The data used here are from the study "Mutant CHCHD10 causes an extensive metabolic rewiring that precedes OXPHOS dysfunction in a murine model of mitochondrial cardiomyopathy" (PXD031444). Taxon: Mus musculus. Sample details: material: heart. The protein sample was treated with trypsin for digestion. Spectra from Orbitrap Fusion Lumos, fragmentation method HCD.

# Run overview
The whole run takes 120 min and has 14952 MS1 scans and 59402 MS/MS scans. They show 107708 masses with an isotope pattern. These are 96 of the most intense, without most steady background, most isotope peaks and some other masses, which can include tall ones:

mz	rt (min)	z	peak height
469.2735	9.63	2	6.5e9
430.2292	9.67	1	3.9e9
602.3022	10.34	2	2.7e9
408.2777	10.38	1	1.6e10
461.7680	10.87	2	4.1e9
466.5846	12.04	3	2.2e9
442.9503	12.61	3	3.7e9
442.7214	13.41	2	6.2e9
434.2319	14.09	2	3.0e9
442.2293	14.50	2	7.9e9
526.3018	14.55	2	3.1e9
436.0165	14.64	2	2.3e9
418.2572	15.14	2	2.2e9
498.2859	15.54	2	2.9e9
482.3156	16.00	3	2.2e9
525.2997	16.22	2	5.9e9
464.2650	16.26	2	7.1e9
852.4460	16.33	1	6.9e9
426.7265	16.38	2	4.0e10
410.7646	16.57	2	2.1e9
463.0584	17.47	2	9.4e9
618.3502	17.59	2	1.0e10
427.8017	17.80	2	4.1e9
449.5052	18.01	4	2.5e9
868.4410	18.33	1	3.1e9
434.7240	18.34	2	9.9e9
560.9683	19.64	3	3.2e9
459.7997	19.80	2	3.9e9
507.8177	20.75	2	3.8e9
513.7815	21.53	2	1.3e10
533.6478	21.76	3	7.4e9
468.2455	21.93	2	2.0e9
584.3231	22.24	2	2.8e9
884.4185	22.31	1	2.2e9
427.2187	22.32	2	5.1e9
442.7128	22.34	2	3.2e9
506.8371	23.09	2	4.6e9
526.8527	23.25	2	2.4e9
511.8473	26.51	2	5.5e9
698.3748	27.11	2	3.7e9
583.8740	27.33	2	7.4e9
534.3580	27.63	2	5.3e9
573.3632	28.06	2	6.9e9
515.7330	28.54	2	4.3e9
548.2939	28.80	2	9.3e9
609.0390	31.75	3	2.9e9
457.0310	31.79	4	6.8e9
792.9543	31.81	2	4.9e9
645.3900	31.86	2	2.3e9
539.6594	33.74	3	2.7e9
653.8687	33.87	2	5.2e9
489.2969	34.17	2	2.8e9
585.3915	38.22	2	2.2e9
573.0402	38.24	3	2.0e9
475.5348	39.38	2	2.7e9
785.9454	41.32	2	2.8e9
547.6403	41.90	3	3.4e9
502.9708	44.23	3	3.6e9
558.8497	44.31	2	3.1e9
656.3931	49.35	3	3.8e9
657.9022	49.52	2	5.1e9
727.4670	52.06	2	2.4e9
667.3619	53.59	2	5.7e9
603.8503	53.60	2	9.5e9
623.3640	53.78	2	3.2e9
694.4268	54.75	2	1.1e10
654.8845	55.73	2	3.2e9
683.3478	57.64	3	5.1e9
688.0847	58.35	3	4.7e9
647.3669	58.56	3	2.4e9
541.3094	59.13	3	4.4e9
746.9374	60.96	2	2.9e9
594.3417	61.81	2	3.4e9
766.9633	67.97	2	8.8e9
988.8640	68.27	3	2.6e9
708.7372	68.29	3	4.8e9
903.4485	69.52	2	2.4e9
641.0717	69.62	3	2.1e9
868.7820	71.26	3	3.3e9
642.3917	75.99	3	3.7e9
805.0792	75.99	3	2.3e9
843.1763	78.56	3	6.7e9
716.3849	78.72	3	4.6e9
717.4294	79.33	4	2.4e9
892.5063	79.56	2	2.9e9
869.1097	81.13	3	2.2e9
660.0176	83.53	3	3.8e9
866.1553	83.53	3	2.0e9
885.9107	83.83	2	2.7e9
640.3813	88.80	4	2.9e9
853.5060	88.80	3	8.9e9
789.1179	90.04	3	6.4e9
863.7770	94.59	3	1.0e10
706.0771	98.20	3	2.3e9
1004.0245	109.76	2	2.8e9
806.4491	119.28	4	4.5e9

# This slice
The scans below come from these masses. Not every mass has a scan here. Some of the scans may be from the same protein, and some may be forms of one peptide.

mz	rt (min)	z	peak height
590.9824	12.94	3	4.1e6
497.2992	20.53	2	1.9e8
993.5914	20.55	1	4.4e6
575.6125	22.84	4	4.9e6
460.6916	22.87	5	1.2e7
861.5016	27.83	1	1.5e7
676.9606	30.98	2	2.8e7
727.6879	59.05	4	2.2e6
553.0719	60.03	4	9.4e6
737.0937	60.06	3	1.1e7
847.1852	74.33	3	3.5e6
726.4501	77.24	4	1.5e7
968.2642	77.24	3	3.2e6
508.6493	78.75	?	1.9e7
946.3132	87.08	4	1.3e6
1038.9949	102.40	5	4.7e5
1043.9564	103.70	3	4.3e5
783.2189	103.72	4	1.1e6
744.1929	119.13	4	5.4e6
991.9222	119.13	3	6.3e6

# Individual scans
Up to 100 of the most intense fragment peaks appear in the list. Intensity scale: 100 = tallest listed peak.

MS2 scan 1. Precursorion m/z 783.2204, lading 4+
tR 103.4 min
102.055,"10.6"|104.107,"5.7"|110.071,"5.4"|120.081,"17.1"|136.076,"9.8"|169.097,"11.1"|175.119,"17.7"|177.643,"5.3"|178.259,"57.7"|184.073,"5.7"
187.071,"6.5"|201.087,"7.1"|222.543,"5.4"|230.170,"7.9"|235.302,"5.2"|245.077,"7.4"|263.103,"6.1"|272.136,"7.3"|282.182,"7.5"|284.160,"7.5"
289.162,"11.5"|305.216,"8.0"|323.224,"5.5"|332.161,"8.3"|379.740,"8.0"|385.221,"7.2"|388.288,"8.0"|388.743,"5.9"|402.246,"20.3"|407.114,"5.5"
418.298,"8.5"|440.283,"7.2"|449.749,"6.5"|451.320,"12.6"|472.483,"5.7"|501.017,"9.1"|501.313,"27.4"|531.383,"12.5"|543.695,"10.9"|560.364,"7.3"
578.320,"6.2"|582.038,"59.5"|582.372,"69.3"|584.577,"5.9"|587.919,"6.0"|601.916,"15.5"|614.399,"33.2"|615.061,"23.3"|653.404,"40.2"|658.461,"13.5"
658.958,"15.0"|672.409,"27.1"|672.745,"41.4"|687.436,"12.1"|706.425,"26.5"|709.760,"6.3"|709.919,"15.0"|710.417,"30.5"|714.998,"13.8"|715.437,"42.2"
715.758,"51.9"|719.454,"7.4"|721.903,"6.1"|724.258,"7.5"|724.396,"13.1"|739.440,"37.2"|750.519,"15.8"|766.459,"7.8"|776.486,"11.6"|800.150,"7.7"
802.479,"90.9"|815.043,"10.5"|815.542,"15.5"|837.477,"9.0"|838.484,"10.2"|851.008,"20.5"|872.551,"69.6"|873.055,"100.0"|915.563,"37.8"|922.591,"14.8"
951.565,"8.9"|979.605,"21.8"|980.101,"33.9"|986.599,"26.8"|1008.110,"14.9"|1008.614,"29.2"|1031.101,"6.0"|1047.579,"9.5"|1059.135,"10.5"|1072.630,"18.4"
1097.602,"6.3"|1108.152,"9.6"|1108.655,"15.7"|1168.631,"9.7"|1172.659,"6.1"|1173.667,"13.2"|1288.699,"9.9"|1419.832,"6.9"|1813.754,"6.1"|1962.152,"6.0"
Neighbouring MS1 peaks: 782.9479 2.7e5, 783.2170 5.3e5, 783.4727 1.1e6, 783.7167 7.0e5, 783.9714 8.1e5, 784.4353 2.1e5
Fragment matches: {"175.119": "y1", "289.162": "y2", "402.246": "y3", "501.313": "y4", "614.399": "y5", "802.479": "y7", "915.563": "y8", "986.599": "y9", "1172.659": "y11", "601.916": "b5^2", "658.461": "b6^2", "714.998": "b7^2", "750.519": "b8^2", "815.043": "b9^2", "543.695": "b9^3", "872.551": "b10^2", "582.038": "b10^3", "615.061": "b11^3", "979.605": "b12^2", "653.404": "b12^3", "1008.110": "b13^2", "672.409": "b13^3", "1072.630": "b14^2", "1108.152": "b15^2", "272.136": "y2-NH3", "385.221": "y3-NH3", "578.320": "y11-NH3^2", "187.071": "GE internal", "201.087": "AE internal", "245.077": "ED internal", "102.055": "E immonium", "305.216": "whole tag", "582.372": "b10^3 iso1", "658.958": "b6^2 iso1", "672.745": "b13^3 iso1", "815.542": "b9^2 iso1", "873.055": "b10^2 iso1", "980.101": "b12^2 iso1", "1008.614": "b13^2 iso1", "1108.655": "b15^2 iso1"}
Candidate: (+304.21)-RK(+304.21)PLVIIAEDVDGEALSTLVLNR [very high, 99%]

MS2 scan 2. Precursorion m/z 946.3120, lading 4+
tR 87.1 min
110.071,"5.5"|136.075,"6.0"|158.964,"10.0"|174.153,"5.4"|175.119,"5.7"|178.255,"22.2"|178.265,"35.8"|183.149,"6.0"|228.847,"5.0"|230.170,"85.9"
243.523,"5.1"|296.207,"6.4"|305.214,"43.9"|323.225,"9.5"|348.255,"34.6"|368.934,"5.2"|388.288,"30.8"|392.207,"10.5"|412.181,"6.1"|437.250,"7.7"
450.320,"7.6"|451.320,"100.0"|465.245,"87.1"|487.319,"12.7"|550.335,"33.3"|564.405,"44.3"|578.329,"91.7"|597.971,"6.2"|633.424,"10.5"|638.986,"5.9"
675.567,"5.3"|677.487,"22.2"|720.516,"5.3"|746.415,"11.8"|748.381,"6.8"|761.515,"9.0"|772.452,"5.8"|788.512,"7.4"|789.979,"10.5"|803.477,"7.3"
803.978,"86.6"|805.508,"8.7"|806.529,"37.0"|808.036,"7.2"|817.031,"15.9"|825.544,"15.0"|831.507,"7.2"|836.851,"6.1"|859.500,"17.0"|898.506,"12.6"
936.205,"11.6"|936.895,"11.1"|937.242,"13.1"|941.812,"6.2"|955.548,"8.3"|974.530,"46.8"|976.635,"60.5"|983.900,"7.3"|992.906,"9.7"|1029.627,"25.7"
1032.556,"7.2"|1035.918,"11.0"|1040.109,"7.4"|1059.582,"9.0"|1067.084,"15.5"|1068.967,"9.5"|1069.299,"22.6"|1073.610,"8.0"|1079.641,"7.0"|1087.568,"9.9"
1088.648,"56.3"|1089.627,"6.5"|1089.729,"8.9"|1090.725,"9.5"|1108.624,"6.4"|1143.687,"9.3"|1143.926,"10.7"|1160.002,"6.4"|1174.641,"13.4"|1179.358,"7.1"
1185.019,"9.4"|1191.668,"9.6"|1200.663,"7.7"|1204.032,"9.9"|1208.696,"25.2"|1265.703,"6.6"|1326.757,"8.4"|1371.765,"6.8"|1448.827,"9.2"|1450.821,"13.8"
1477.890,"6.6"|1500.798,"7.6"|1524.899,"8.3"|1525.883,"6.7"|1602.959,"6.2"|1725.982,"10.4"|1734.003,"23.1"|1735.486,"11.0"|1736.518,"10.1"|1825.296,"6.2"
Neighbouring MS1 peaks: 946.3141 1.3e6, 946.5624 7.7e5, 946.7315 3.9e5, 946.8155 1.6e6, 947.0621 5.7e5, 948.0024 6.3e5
Fragment matches: {"451.320": "y1", "564.405": "y2", "677.487": "y3", "806.529": "y4", "976.635": "y6", "1089.729": "y7", "761.515": "y8^2", "825.544": "y9^2", "1040.109": "y13^2", "1088.648": "y14^2", "936.895": "y17^3", "1602.959": "y21^2", "1068.967": "y21^3", "465.245": "b1", "578.329": "b2", "746.415": "b4", "859.500": "b5", "974.530": "b6", "1174.641": "b8", "803.978": "b9^2", "1067.084": "b14^2", "898.506": "b16^3", "936.205": "b17^3", "992.906": "b19^3", "1035.918": "b20^3", "1073.610": "b21^3", "788.512": "y4-H2O", "817.031": "y9-NH3^2", "1079.641": "y14-H2O^2", "437.250": "a1", "550.335": "a2", "831.507": "a5", "941.812": "parent-H2O^4", "412.181": "PANE internal", "633.424": "SLK(+304.21) internal", "305.214": "whole tag", "1069.299": "y21^3 iso1", "1090.725": "y7 iso1"}
Candidate: (+304.21)-C(+57.02)IPALDSLK(+304.21)PANEDQK(+304.21)IGIEIIK(+304.21) [very high, 99%]

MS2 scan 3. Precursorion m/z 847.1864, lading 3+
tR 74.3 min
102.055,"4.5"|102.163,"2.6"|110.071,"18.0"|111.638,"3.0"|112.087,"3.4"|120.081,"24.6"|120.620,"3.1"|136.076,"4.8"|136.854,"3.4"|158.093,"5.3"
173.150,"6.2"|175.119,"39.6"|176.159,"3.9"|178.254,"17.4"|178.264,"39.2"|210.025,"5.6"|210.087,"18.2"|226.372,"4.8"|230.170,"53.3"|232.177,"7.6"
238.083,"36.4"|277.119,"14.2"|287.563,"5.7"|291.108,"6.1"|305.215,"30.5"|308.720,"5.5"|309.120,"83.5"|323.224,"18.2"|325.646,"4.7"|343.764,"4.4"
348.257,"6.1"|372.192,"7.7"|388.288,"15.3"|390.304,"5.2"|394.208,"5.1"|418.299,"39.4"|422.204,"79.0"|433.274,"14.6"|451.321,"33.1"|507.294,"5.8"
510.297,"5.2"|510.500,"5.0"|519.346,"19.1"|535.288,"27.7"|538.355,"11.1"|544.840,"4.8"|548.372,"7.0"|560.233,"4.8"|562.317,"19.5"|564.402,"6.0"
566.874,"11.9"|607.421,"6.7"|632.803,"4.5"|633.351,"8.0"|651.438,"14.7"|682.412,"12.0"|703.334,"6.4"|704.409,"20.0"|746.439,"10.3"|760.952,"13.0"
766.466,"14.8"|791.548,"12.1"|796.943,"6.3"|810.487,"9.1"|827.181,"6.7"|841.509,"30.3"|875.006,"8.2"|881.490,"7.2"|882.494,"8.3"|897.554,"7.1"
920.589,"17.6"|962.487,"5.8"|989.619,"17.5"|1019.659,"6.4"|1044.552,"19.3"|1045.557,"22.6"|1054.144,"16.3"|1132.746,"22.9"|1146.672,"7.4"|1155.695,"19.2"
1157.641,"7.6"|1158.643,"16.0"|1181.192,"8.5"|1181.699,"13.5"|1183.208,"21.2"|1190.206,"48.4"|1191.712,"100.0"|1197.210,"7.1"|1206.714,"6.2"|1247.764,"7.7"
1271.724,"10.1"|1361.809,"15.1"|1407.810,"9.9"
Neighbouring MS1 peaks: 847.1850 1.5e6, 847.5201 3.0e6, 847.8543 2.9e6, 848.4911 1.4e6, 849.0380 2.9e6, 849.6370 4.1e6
Fragment matches: {"175.119": "y1", "607.421": "y2", "791.548": "y4", "920.589": "y5", "1019.659": "y6", "1132.746": "y7", "566.874": "y7^2", "1247.764": "y8", "1361.809": "y9", "897.554": "y10^2", "989.619": "y12^2", "1054.144": "y13^2", "433.274": "b1", "562.317": "b2", "633.351": "b3", "746.439": "b4", "1407.810": "b7", "704.409": "b7^2", "760.952": "b8^2", "810.487": "b9^2", "875.006": "b10^2", "1183.208": "b13^2", "158.093": "y1-NH3", "841.509": "parent-NH3^3", "102.055": "E immonium", "112.087": "R-NH3 immonium", "305.215": "whole tag"}
Candidate: (+304.21)-QEALK(+304.21)NDLVEALK(+304.21)R [very high, 99%]

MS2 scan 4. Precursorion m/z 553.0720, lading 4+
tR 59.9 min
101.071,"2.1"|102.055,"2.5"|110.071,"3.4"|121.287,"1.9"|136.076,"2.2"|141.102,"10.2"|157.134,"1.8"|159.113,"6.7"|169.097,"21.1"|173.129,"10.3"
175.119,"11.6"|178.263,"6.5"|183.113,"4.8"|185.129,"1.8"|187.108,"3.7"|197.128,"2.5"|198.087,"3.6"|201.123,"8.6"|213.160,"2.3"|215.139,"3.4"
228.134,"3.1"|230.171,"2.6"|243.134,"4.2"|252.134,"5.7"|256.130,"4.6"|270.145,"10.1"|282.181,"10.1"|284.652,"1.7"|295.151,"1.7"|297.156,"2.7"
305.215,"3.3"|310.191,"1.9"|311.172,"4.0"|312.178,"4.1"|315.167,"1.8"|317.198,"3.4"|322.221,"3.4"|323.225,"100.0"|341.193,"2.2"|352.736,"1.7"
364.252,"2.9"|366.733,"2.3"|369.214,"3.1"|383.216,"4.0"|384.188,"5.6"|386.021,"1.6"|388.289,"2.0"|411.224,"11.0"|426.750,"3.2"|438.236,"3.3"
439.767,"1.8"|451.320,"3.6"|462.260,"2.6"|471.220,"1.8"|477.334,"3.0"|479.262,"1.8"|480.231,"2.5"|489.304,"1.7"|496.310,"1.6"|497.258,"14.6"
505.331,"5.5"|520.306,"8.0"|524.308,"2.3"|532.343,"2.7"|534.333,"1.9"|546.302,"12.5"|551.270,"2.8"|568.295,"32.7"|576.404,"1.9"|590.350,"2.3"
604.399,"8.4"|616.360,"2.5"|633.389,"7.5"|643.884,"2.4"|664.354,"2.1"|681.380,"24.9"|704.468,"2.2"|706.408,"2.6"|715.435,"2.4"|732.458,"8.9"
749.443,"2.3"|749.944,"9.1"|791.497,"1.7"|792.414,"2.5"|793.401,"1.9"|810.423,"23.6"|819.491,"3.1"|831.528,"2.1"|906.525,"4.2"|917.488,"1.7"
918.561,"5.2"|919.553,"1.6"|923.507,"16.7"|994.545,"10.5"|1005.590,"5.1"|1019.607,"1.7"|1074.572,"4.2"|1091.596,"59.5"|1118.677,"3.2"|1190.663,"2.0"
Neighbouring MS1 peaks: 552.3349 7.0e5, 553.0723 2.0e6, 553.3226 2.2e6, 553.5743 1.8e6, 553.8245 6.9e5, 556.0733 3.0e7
Fragment matches: {"175.119": "y1", "312.178": "y2", "383.216": "y3", "497.258": "y4", "568.295": "y5", "284.652": "y5^2", "681.380": "y6", "341.193": "y6^2", "810.423": "y7", "923.507": "y8", "462.260": "y8^2", "994.545": "y9", "1091.596": "y10", "546.302": "y10^2", "1190.663": "y11", "505.331": "b2", "819.491": "b5", "906.525": "b6", "1019.607": "b7", "1118.677": "b8", "295.151": "y2-NH3", "480.231": "y4-NH3", "551.270": "y5-NH3", "664.354": "y6-NH3", "792.414": "y7-H2O", "793.401": "y7-NH3", "1074.572": "y10-NH3", "477.334": "a2", "791.497": "a5", "141.102": "PA-CO internal", "157.134": "AL-CO internal", "159.113": "SV-CO internal", "169.097": "PA internal", "173.129": "SI-CO internal", "183.113": "SI-H2O internal", "185.129": "AL internal", "187.108": "SV internal", "197.128": "VP internal", "201.123": "SI internal", "213.160": "IV internal", "215.139": "LE-CO internal", "228.134": "VQ internal", "243.134": "LE internal", "282.181": "PAL internal", "297.156": "SVQ-H2O internal", "315.167": "SVQ internal", "411.224": "PALE internal", "524.308": "PALEI internal", "101.071": "Q immonium", "102.055": "E immonium", "110.071": "H immonium", "305.215": "whole tag"}
Candidate: (+304.21)-ISSVQSIVPALEIANAHR [very high, 98%]

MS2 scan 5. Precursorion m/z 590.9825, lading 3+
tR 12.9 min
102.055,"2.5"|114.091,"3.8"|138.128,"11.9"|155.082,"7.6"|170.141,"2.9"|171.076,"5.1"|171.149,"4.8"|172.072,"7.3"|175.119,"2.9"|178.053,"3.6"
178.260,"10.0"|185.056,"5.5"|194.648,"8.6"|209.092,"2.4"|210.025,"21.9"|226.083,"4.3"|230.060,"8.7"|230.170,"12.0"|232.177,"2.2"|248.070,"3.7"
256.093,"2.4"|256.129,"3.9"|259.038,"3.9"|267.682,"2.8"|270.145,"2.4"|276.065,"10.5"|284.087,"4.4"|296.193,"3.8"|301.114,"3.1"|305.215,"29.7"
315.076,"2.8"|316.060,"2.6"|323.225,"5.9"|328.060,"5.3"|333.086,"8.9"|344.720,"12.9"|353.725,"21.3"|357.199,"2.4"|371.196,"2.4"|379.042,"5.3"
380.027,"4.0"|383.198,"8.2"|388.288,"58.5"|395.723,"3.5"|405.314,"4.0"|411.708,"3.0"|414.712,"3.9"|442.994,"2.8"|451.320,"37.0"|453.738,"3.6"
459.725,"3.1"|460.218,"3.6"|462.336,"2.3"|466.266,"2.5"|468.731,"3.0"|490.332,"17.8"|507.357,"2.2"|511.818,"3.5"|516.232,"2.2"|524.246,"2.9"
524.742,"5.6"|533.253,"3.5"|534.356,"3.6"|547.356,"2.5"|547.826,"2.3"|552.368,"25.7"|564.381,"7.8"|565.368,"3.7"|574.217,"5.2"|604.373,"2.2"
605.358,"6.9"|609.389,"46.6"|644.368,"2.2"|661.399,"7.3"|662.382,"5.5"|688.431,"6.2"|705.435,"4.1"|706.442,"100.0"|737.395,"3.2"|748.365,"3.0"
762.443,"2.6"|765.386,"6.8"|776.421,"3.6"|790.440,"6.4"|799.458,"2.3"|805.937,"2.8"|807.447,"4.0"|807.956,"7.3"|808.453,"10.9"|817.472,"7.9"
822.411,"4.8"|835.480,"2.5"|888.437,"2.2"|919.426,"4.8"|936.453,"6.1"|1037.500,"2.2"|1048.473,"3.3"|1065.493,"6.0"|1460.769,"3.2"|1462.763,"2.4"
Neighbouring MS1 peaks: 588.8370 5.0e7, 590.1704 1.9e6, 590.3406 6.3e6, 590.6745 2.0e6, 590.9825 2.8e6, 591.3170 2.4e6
Fragment matches: {"451.320": "y1", "552.368": "y2", "609.389": "y3", "706.442": "y4", "353.725": "y4^2", "835.480": "y5", "276.065": "b2", "333.086": "b3", "765.386": "b4", "383.198": "b4^2", "822.411": "b5", "411.708": "b5^2", "936.453": "b6", "468.731": "b6^2", "1065.493": "b7", "533.253": "b7^2", "534.356": "y2-H2O", "267.682": "y2-H2O^2", "296.193": "y3-H2O^2", "688.431": "y4-H2O", "344.720": "y4-H2O^2", "817.472": "y5-H2O", "466.266": "y6-H2O^2", "315.076": "b3-H2O", "748.365": "b4-NH3", "919.426": "b6-NH3", "459.725": "b6-H2O^2", "460.218": "b6-NH3^2", "1048.473": "b7-NH3", "524.246": "b7-H2O^2", "524.742": "b7-NH3^2", "248.070": "a2", "737.395": "a4", "1037.500": "a7", "155.082": "PG internal", "172.072": "GN internal", "256.129": "PGT internal", "301.114": "GNE internal", "462.336": "GK(+304.21)-CO internal", "490.332": "GK(+304.21) internal", "547.356": "GK(+304.21)G internal", "604.373": "K(+304.21)GN internal", "605.358": "DGK(+304.21) internal", "661.399": "GK(+304.21)GN internal", "662.382": "DGK(+304.21)G internal", "102.055": "E immonium", "305.215": "whole tag"}
Candidate: C(+57.02)DGK(+304.21)GNEPGTK(+304.21) [very high, 99%]

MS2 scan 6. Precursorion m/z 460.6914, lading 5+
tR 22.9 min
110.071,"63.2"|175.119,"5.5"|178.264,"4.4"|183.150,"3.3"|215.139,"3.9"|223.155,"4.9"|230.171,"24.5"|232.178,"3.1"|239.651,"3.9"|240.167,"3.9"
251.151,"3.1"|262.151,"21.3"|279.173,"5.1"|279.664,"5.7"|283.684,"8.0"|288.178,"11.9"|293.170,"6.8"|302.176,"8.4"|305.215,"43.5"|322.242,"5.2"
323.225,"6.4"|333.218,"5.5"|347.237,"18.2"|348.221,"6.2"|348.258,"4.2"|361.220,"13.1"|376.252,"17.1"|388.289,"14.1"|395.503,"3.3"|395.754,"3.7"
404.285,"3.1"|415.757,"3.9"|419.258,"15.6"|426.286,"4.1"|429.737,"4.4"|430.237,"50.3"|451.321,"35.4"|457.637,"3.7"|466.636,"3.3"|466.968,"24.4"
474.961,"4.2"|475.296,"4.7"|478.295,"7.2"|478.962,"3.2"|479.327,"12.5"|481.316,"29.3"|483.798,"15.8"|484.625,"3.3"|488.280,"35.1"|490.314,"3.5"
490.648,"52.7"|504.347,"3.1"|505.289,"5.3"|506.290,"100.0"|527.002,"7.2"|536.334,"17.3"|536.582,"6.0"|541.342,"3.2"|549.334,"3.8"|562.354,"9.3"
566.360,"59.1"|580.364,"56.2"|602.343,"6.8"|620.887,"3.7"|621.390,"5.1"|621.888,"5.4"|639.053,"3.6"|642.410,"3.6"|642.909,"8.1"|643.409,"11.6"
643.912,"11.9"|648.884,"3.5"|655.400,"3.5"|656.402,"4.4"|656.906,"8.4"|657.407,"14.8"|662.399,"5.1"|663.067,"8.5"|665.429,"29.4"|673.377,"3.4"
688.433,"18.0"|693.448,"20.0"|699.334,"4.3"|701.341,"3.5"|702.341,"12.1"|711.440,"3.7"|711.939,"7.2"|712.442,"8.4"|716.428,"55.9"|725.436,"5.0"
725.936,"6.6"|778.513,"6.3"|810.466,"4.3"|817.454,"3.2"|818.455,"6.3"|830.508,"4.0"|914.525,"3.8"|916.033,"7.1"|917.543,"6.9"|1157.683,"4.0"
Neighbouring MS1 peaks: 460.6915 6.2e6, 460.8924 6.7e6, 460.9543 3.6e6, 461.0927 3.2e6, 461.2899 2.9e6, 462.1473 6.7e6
Fragment matches: {"451.321": "y1", "580.364": "y2", "693.448": "y3", "830.508": "y4", "415.757": "y4^2", "426.286": "b3^2", "483.798": "b4^2", "466.968": "b5^3", "490.648": "b6^3", "536.334": "b7^3", "562.354": "y2-H2O", "716.428": "y7-NH3^2", "110.071": "H immonium", "305.215": "whole tag"}
Candidate: (+304.21)-GK(+304.21)GDK(+304.21)AHIEK(+304.21) [very high, 99%]

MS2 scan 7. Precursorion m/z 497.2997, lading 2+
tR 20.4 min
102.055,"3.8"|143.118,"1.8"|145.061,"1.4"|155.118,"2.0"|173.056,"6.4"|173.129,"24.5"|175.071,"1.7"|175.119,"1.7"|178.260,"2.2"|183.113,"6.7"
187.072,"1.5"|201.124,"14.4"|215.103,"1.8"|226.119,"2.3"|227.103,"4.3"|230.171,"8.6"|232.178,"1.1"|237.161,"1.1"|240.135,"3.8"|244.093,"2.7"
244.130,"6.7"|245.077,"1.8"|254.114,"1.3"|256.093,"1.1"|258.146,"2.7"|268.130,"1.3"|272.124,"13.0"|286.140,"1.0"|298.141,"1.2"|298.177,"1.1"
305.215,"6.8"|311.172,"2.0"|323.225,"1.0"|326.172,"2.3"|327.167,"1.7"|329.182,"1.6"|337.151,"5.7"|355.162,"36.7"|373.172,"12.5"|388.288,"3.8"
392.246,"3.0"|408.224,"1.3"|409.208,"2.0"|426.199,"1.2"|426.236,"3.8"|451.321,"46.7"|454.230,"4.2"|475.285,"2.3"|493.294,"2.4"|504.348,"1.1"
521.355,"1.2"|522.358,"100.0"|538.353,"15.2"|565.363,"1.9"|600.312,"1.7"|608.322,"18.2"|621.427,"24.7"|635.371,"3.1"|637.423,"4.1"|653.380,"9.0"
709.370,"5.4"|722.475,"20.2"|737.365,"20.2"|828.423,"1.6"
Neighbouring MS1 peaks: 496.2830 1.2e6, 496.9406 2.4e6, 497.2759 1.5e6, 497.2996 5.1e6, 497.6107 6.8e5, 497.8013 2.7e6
Fragment matches: {"451.321": "y1", "522.358": "y2", "621.427": "y3", "722.475": "y4", "173.056": "b2", "272.124": "b3", "373.172": "b4", "504.348": "y2-H2O", "254.114": "b3-H2O", "355.162": "b4-H2O", "454.230": "b5-H2O", "145.061": "a2", "244.130": "a3", "173.129": "VT-CO internal", "183.113": "VT-H2O internal", "201.124": "VT internal", "240.135": "GVT-H2O internal", "258.146": "GVT internal", "305.215": "whole tag"}
Candidate: DGVTVAK(+304.21) [high, 95%]

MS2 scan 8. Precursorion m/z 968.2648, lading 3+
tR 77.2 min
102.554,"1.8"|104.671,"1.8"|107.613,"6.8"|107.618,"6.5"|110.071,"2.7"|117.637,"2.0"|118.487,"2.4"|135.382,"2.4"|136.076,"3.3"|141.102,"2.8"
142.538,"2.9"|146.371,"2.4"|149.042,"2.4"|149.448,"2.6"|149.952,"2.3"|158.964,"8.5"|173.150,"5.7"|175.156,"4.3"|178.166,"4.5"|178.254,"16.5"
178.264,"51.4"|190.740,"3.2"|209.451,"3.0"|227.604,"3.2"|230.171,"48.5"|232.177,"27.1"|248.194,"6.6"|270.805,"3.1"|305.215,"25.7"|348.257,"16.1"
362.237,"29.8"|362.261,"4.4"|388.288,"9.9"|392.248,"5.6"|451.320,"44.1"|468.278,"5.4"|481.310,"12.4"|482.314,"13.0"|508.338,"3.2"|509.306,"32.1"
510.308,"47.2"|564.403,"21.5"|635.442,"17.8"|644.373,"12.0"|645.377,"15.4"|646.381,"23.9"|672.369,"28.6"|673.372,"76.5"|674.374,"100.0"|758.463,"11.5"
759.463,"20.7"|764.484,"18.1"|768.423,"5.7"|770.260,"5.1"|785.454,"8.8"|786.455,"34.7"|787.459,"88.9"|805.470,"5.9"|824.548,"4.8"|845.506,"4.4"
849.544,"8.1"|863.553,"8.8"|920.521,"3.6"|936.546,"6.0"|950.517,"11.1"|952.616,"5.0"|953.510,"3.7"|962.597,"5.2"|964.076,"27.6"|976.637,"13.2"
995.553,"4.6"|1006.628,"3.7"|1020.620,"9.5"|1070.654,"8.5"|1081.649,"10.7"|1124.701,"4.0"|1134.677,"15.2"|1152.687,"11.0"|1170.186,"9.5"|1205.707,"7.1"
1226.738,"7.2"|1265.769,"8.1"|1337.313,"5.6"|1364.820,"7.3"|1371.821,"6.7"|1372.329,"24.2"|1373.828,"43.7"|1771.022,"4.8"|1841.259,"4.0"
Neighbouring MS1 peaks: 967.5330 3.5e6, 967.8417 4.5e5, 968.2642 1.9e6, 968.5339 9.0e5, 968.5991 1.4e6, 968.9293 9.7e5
Fragment matches: {"451.320": "y1", "564.403": "y2", "635.442": "y3", "764.484": "y4", "863.553": "y5", "976.637": "y6", "1205.707": "y8", "392.248": "b1", "824.548": "b2", "952.616": "b3", "1081.649": "b4", "1152.687": "b5", "1265.769": "b6", "849.544": "b7^2", "964.076": "b9^2", "1020.620": "b10^2", "1134.677": "b12^2", "1170.186": "b13^2", "1226.738": "b14^2", "962.597": "parent-NH3^3", "305.215": "whole tag"}
Candidate: (+304.21)-SK(+304.21)QEALK(+304.21)NDLVEALK(+304.21) [very high, 99%]

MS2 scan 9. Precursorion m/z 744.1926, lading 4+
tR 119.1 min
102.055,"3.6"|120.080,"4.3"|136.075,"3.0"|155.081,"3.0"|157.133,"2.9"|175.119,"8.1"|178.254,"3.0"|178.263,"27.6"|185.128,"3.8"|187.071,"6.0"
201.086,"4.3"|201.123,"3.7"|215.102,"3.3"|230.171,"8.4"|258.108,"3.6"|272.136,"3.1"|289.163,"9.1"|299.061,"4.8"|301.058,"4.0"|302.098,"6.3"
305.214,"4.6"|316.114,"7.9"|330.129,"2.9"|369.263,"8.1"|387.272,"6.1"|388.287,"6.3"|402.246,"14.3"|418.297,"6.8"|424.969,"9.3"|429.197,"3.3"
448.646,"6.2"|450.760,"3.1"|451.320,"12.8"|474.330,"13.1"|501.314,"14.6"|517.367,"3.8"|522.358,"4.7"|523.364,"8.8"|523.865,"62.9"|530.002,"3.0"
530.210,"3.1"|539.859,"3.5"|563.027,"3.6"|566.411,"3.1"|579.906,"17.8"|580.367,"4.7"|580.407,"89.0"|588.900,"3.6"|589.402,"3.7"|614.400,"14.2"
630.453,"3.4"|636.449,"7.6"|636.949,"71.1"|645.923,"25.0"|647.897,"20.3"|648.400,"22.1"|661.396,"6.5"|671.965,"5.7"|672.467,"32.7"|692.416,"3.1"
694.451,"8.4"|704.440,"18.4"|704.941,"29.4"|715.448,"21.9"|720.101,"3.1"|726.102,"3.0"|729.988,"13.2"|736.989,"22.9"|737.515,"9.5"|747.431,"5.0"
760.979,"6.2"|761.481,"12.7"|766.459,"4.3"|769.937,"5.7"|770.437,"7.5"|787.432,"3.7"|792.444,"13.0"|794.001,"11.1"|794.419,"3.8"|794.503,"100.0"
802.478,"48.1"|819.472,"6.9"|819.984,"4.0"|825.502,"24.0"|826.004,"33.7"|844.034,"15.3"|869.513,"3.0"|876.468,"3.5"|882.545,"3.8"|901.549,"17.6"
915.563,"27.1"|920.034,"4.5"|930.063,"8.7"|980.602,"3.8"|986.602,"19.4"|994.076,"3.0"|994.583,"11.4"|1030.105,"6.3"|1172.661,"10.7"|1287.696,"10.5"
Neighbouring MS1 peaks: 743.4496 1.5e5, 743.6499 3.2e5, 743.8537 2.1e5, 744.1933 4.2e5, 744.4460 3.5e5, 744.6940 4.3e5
Compared with scan 1, this peptide measures about 156.11 Da lighter. Shared peaks include scan 1's y2, y3, y4, y5, y7, y8, y9 and y11. Moved by the same mass, divided by the ion's charge: that scan's b5^2 to 523.865 (b4^2 here), b6^2 to 580.407 (b5^2 here), b7^2 to 636.949 (b6^2 here), b8^2 to 672.467 (b7^2 here), b9^2 to 736.989 (b8^2 here).
Fragment matches: {"175.119": "y1", "289.163": "y2", "402.246": "y3", "501.314": "y4", "614.400": "y5", "715.448": "y6", "802.478": "y7", "915.563": "y8", "986.602": "y9", "1172.661": "y11", "1287.696": "y12", "737.515": "b1", "369.263": "b1^2", "474.330": "b3^2", "523.865": "b4^2", "580.407": "b5^2", "636.949": "b6^2", "672.467": "b7^2", "736.989": "b8^2", "794.503": "b9^2", "844.034": "b10^2", "901.549": "b11^2", "930.063": "b12^2", "994.583": "b13^2", "1030.105": "b14^2", "272.136": "y2-NH3", "157.133": "IA-CO internal", "185.128": "IA internal", "187.071": "GE internal", "201.086": "AE internal", "201.123": "LS internal", "215.102": "DV internal", "258.108": "GEA internal", "302.098": "DGE internal", "316.114": "AED internal", "330.129": "DVD internal", "429.197": "IAED internal", "102.055": "E immonium", "305.214": "whole tag"}
Candidate: (+304.21)-K(+304.21)PLVIIAEDVDGEALSTLVLNR [very high, 99%]

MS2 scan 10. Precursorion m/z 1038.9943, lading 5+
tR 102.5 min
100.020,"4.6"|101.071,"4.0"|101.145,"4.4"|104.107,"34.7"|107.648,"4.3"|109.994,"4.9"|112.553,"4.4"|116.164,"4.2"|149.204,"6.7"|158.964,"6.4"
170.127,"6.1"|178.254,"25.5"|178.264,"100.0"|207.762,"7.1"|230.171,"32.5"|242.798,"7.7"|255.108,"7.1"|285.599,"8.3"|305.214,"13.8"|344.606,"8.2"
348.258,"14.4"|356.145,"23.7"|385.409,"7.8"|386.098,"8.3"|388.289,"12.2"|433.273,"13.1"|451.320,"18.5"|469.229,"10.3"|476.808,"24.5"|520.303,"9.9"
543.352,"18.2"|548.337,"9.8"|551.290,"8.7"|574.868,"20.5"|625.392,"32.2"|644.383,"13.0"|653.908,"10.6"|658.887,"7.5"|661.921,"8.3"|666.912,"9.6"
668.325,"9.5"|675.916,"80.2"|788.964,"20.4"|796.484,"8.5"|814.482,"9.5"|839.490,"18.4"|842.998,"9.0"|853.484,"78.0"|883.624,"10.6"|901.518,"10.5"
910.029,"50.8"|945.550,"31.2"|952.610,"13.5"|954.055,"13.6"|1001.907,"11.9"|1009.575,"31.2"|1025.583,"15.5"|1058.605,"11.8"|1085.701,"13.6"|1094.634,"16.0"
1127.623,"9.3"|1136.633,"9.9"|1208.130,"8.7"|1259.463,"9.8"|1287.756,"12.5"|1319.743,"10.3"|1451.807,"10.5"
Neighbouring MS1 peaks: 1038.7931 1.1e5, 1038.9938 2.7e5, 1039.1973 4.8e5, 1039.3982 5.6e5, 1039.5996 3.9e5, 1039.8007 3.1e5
Fragment matches: {"451.320": "y1", "883.624": "y2", "1085.701": "y4", "543.352": "y4^2", "1287.756": "y6", "644.383": "y6^2", "814.482": "y9^2", "842.998": "y10^2", "901.518": "y17^3", "1001.907": "y20^3", "1025.583": "y21^3", "1058.605": "y22^3", "433.273": "b1", "520.303": "b2", "952.610": "b3", "476.808": "b3^2", "574.868": "b5^2", "625.392": "b6^2", "675.916": "b7^2", "788.964": "b9^2", "853.484": "b10^2", "910.029": "b11^2", "945.550": "b12^2", "1009.575": "b13^2", "1094.634": "b15^2", "666.912": "b7-H2O^2", "1136.633": "b16-NH3^2", "356.145": "PEE internal", "469.229": "PEEI internal", "548.337": "DK(+304.21) internal", "668.325": "PEEIAQ internal", "101.071": "Q immonium", "305.214": "whole tag"}
Candidate: (+304.21)-QSK(+304.21)PVTTPEEIAQVATISANGDK(+304.21)DIGNIISDAMK(+304.21)K(+304.21) [very high, 99%]

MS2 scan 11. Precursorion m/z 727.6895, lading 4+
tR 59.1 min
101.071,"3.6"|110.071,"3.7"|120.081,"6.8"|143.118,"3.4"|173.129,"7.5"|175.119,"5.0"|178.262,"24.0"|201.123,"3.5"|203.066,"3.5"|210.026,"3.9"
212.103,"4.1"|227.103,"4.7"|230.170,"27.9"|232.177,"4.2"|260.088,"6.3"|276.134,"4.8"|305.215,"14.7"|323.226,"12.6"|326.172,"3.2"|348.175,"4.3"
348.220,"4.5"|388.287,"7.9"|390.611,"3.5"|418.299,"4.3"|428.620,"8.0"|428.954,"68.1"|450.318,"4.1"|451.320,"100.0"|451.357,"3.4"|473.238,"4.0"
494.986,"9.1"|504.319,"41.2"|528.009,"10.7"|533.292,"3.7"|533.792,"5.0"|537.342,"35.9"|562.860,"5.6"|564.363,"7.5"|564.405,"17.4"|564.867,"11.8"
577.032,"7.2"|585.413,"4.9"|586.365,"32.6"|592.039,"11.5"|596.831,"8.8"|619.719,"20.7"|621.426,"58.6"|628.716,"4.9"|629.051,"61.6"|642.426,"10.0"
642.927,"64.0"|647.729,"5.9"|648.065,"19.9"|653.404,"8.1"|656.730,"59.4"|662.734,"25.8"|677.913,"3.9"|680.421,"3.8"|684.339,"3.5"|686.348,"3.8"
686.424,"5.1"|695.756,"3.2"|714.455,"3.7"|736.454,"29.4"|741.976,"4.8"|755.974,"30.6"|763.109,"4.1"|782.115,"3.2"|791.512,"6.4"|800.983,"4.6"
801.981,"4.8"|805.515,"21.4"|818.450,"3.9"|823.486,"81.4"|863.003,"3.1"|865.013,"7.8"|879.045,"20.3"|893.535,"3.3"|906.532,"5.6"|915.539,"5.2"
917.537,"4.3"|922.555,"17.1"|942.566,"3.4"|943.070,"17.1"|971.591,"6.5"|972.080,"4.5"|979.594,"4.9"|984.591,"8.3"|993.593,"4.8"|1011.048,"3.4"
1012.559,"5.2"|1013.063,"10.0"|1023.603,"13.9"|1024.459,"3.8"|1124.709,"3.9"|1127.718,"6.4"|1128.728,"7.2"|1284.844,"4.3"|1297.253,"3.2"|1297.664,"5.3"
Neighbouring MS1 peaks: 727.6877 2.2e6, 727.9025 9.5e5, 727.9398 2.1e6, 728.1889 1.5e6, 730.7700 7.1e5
Fragment matches: {"451.320": "y1", "564.405": "y2", "621.426": "y3", "736.454": "y4", "823.486": "y5", "922.555": "y6", "1023.603": "y7", "585.413": "b2^2", "390.611": "b2^3", "1284.844": "b3", "642.927": "b3^2", "428.954": "b3^3", "755.974": "b5^2", "504.319": "b5^3", "805.515": "b6^2", "537.342": "b6^3", "879.045": "b7^2", "586.365": "b7^3", "943.070": "b8^2", "629.051": "b8^3", "993.593": "b9^2", "662.734": "b9^3", "695.756": "b10^3", "763.109": "b12^3", "782.115": "b13^3", "984.591": "b9-H2O^2", "173.129": "TV-CO internal", "201.123": "TV internal", "203.066": "SD internal", "227.103": "PE internal", "260.088": "SDG internal", "276.134": "FQ internal", "326.172": "PEV internal", "473.238": "PEVF internal", "101.071": "Q immonium", "120.081": "F immonium", "305.215": "whole tag"}
Candidate: (+304.21)-K(+304.21)K(+304.21)DPEVFQTVSDGLK(+304.21) [very high, 99%]

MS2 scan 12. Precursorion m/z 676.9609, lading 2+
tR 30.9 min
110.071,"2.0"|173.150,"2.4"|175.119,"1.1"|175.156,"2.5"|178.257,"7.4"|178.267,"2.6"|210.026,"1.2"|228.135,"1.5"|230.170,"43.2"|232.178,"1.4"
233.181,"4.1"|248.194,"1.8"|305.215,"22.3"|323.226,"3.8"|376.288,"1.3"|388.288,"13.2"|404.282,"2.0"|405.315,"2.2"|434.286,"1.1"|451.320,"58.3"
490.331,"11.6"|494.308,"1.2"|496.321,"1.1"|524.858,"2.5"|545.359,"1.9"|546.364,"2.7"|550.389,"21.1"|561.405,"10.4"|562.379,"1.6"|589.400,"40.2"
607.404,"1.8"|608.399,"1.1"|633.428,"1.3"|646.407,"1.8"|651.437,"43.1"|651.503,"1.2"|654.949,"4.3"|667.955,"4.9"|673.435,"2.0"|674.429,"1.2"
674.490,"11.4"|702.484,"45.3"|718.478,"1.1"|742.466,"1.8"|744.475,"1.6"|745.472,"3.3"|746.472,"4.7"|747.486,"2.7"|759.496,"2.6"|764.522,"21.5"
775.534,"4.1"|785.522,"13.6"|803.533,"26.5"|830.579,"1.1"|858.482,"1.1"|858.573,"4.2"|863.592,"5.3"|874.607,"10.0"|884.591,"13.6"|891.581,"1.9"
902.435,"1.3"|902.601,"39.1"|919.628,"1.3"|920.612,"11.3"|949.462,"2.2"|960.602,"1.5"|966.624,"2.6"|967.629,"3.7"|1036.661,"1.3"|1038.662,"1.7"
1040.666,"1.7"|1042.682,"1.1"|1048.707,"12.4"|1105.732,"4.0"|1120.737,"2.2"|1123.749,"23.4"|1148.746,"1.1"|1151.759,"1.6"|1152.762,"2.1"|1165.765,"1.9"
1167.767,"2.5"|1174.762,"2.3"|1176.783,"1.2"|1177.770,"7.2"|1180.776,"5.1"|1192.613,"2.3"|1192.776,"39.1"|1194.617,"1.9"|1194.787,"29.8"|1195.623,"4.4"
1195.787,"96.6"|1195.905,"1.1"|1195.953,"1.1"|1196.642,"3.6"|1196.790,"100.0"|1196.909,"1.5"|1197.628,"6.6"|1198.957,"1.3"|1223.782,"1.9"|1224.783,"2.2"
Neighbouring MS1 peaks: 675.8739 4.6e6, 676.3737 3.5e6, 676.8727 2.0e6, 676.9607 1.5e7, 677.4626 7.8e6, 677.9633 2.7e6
Fragment matches: {"451.320": "y1", "550.389": "y2", "651.437": "y3", "764.522": "y4", "863.592": "y5", "920.612": "y6", "490.331": "b2", "589.400": "b3", "702.484": "b4", "803.533": "b5", "902.601": "b6", "633.428": "y3-H2O", "785.522": "b5-H2O", "884.591": "b6-H2O", "405.315": "a1", "561.405": "a3", "674.490": "a4", "775.534": "a5", "874.607": "a6", "667.955": "parent-H2O^2", "305.215": "whole tag"}
Candidate: K(+304.21)GVITVK(+304.21) [low, 45%]; (+304.21)-KGVITVK(+304.21) [low, 45%]; none of these [very low, 10%]
Too few site-determining ions to place the modification firmly.

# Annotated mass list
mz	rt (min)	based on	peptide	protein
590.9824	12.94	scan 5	C(+57.02)DGK(+304.21)GNEPGTK(+304.21)	Dnaja3
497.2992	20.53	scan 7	DGVTVAK(+304.21)	Hspd1
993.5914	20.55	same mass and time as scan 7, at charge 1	DGVTVAK(+304.21)	Hspd1
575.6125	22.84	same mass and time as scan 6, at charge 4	(+304.21)-GK(+304.21)GDK(+304.21)AHIEK(+304.21)	Hspd1
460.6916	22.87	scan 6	(+304.21)-GK(+304.21)GDK(+304.21)AHIEK(+304.21)	Hspd1
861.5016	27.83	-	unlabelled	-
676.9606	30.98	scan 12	K(+304.21)GVITVK(+304.21) (site uncertain)	Hspd1
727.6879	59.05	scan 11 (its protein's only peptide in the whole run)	(+304.21)-K(+304.21)K(+304.21)DPEVFQTVSDGLK(+304.21)	Ehd3 (rests on one peptide)
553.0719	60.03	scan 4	(+304.21)-ISSVQSIVPALEIANAHR	Hspd1
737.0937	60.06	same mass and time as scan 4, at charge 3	(+304.21)-ISSVQSIVPALEIANAHR	Hspd1
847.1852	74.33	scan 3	(+304.21)-QEALK(+304.21)NDLVEALK(+304.21)R	Capzb (or a close relative)
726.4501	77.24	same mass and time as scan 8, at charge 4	(+304.21)-SK(+304.21)QEALK(+304.21)NDLVEALK(+304.21)	Capzb (or a close relative)
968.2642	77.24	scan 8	(+304.21)-SK(+304.21)QEALK(+304.21)NDLVEALK(+304.21)	Capzb (or a close relative)
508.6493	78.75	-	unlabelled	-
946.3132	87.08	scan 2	(+304.21)-C(+57.02)IPALDSLK(+304.21)PANEDQK(+304.21)IGIEIIK(+304.21)	Hspd1
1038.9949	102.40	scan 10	(+304.21)-QSK(+304.21)PVTTPEEIAQVATISANGDK(+304.21)DIGNIISDAMK(+304.21)K(+304.21)	Hspd1
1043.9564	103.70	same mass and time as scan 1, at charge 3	(+304.21)-RK(+304.21)PLVIIAEDVDGEALSTLVLNR	Hspd1
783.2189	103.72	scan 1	(+304.21)-RK(+304.21)PLVIIAEDVDGEALSTLVLNR	Hspd1
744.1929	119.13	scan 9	(+304.21)-K(+304.21)PLVIIAEDVDGEALSTLVLNR	Hspd1
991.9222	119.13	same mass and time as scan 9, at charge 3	(+304.21)-K(+304.21)PLVIIAEDVDGEALSTLVLNR	Hspd1

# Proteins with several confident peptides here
- Scans 1, 2, 4, 6, 7, 9, 10 and 12: 8 peptides of 60 kDa heat shock protein, mitochondrial (Hspd1, P63038). These scans cover residues 76-82, 158-192, 196-202, 251-290, 360-369 and 447-469 of its 573 residues.
- Scans 3 and 8: 2 peptides of Isoform 2 of F-actin-capping protein subunit beta (Capzb, P47757-2). These scans cover residues 253-268 of its 272 residues. Each could also come from a close relative.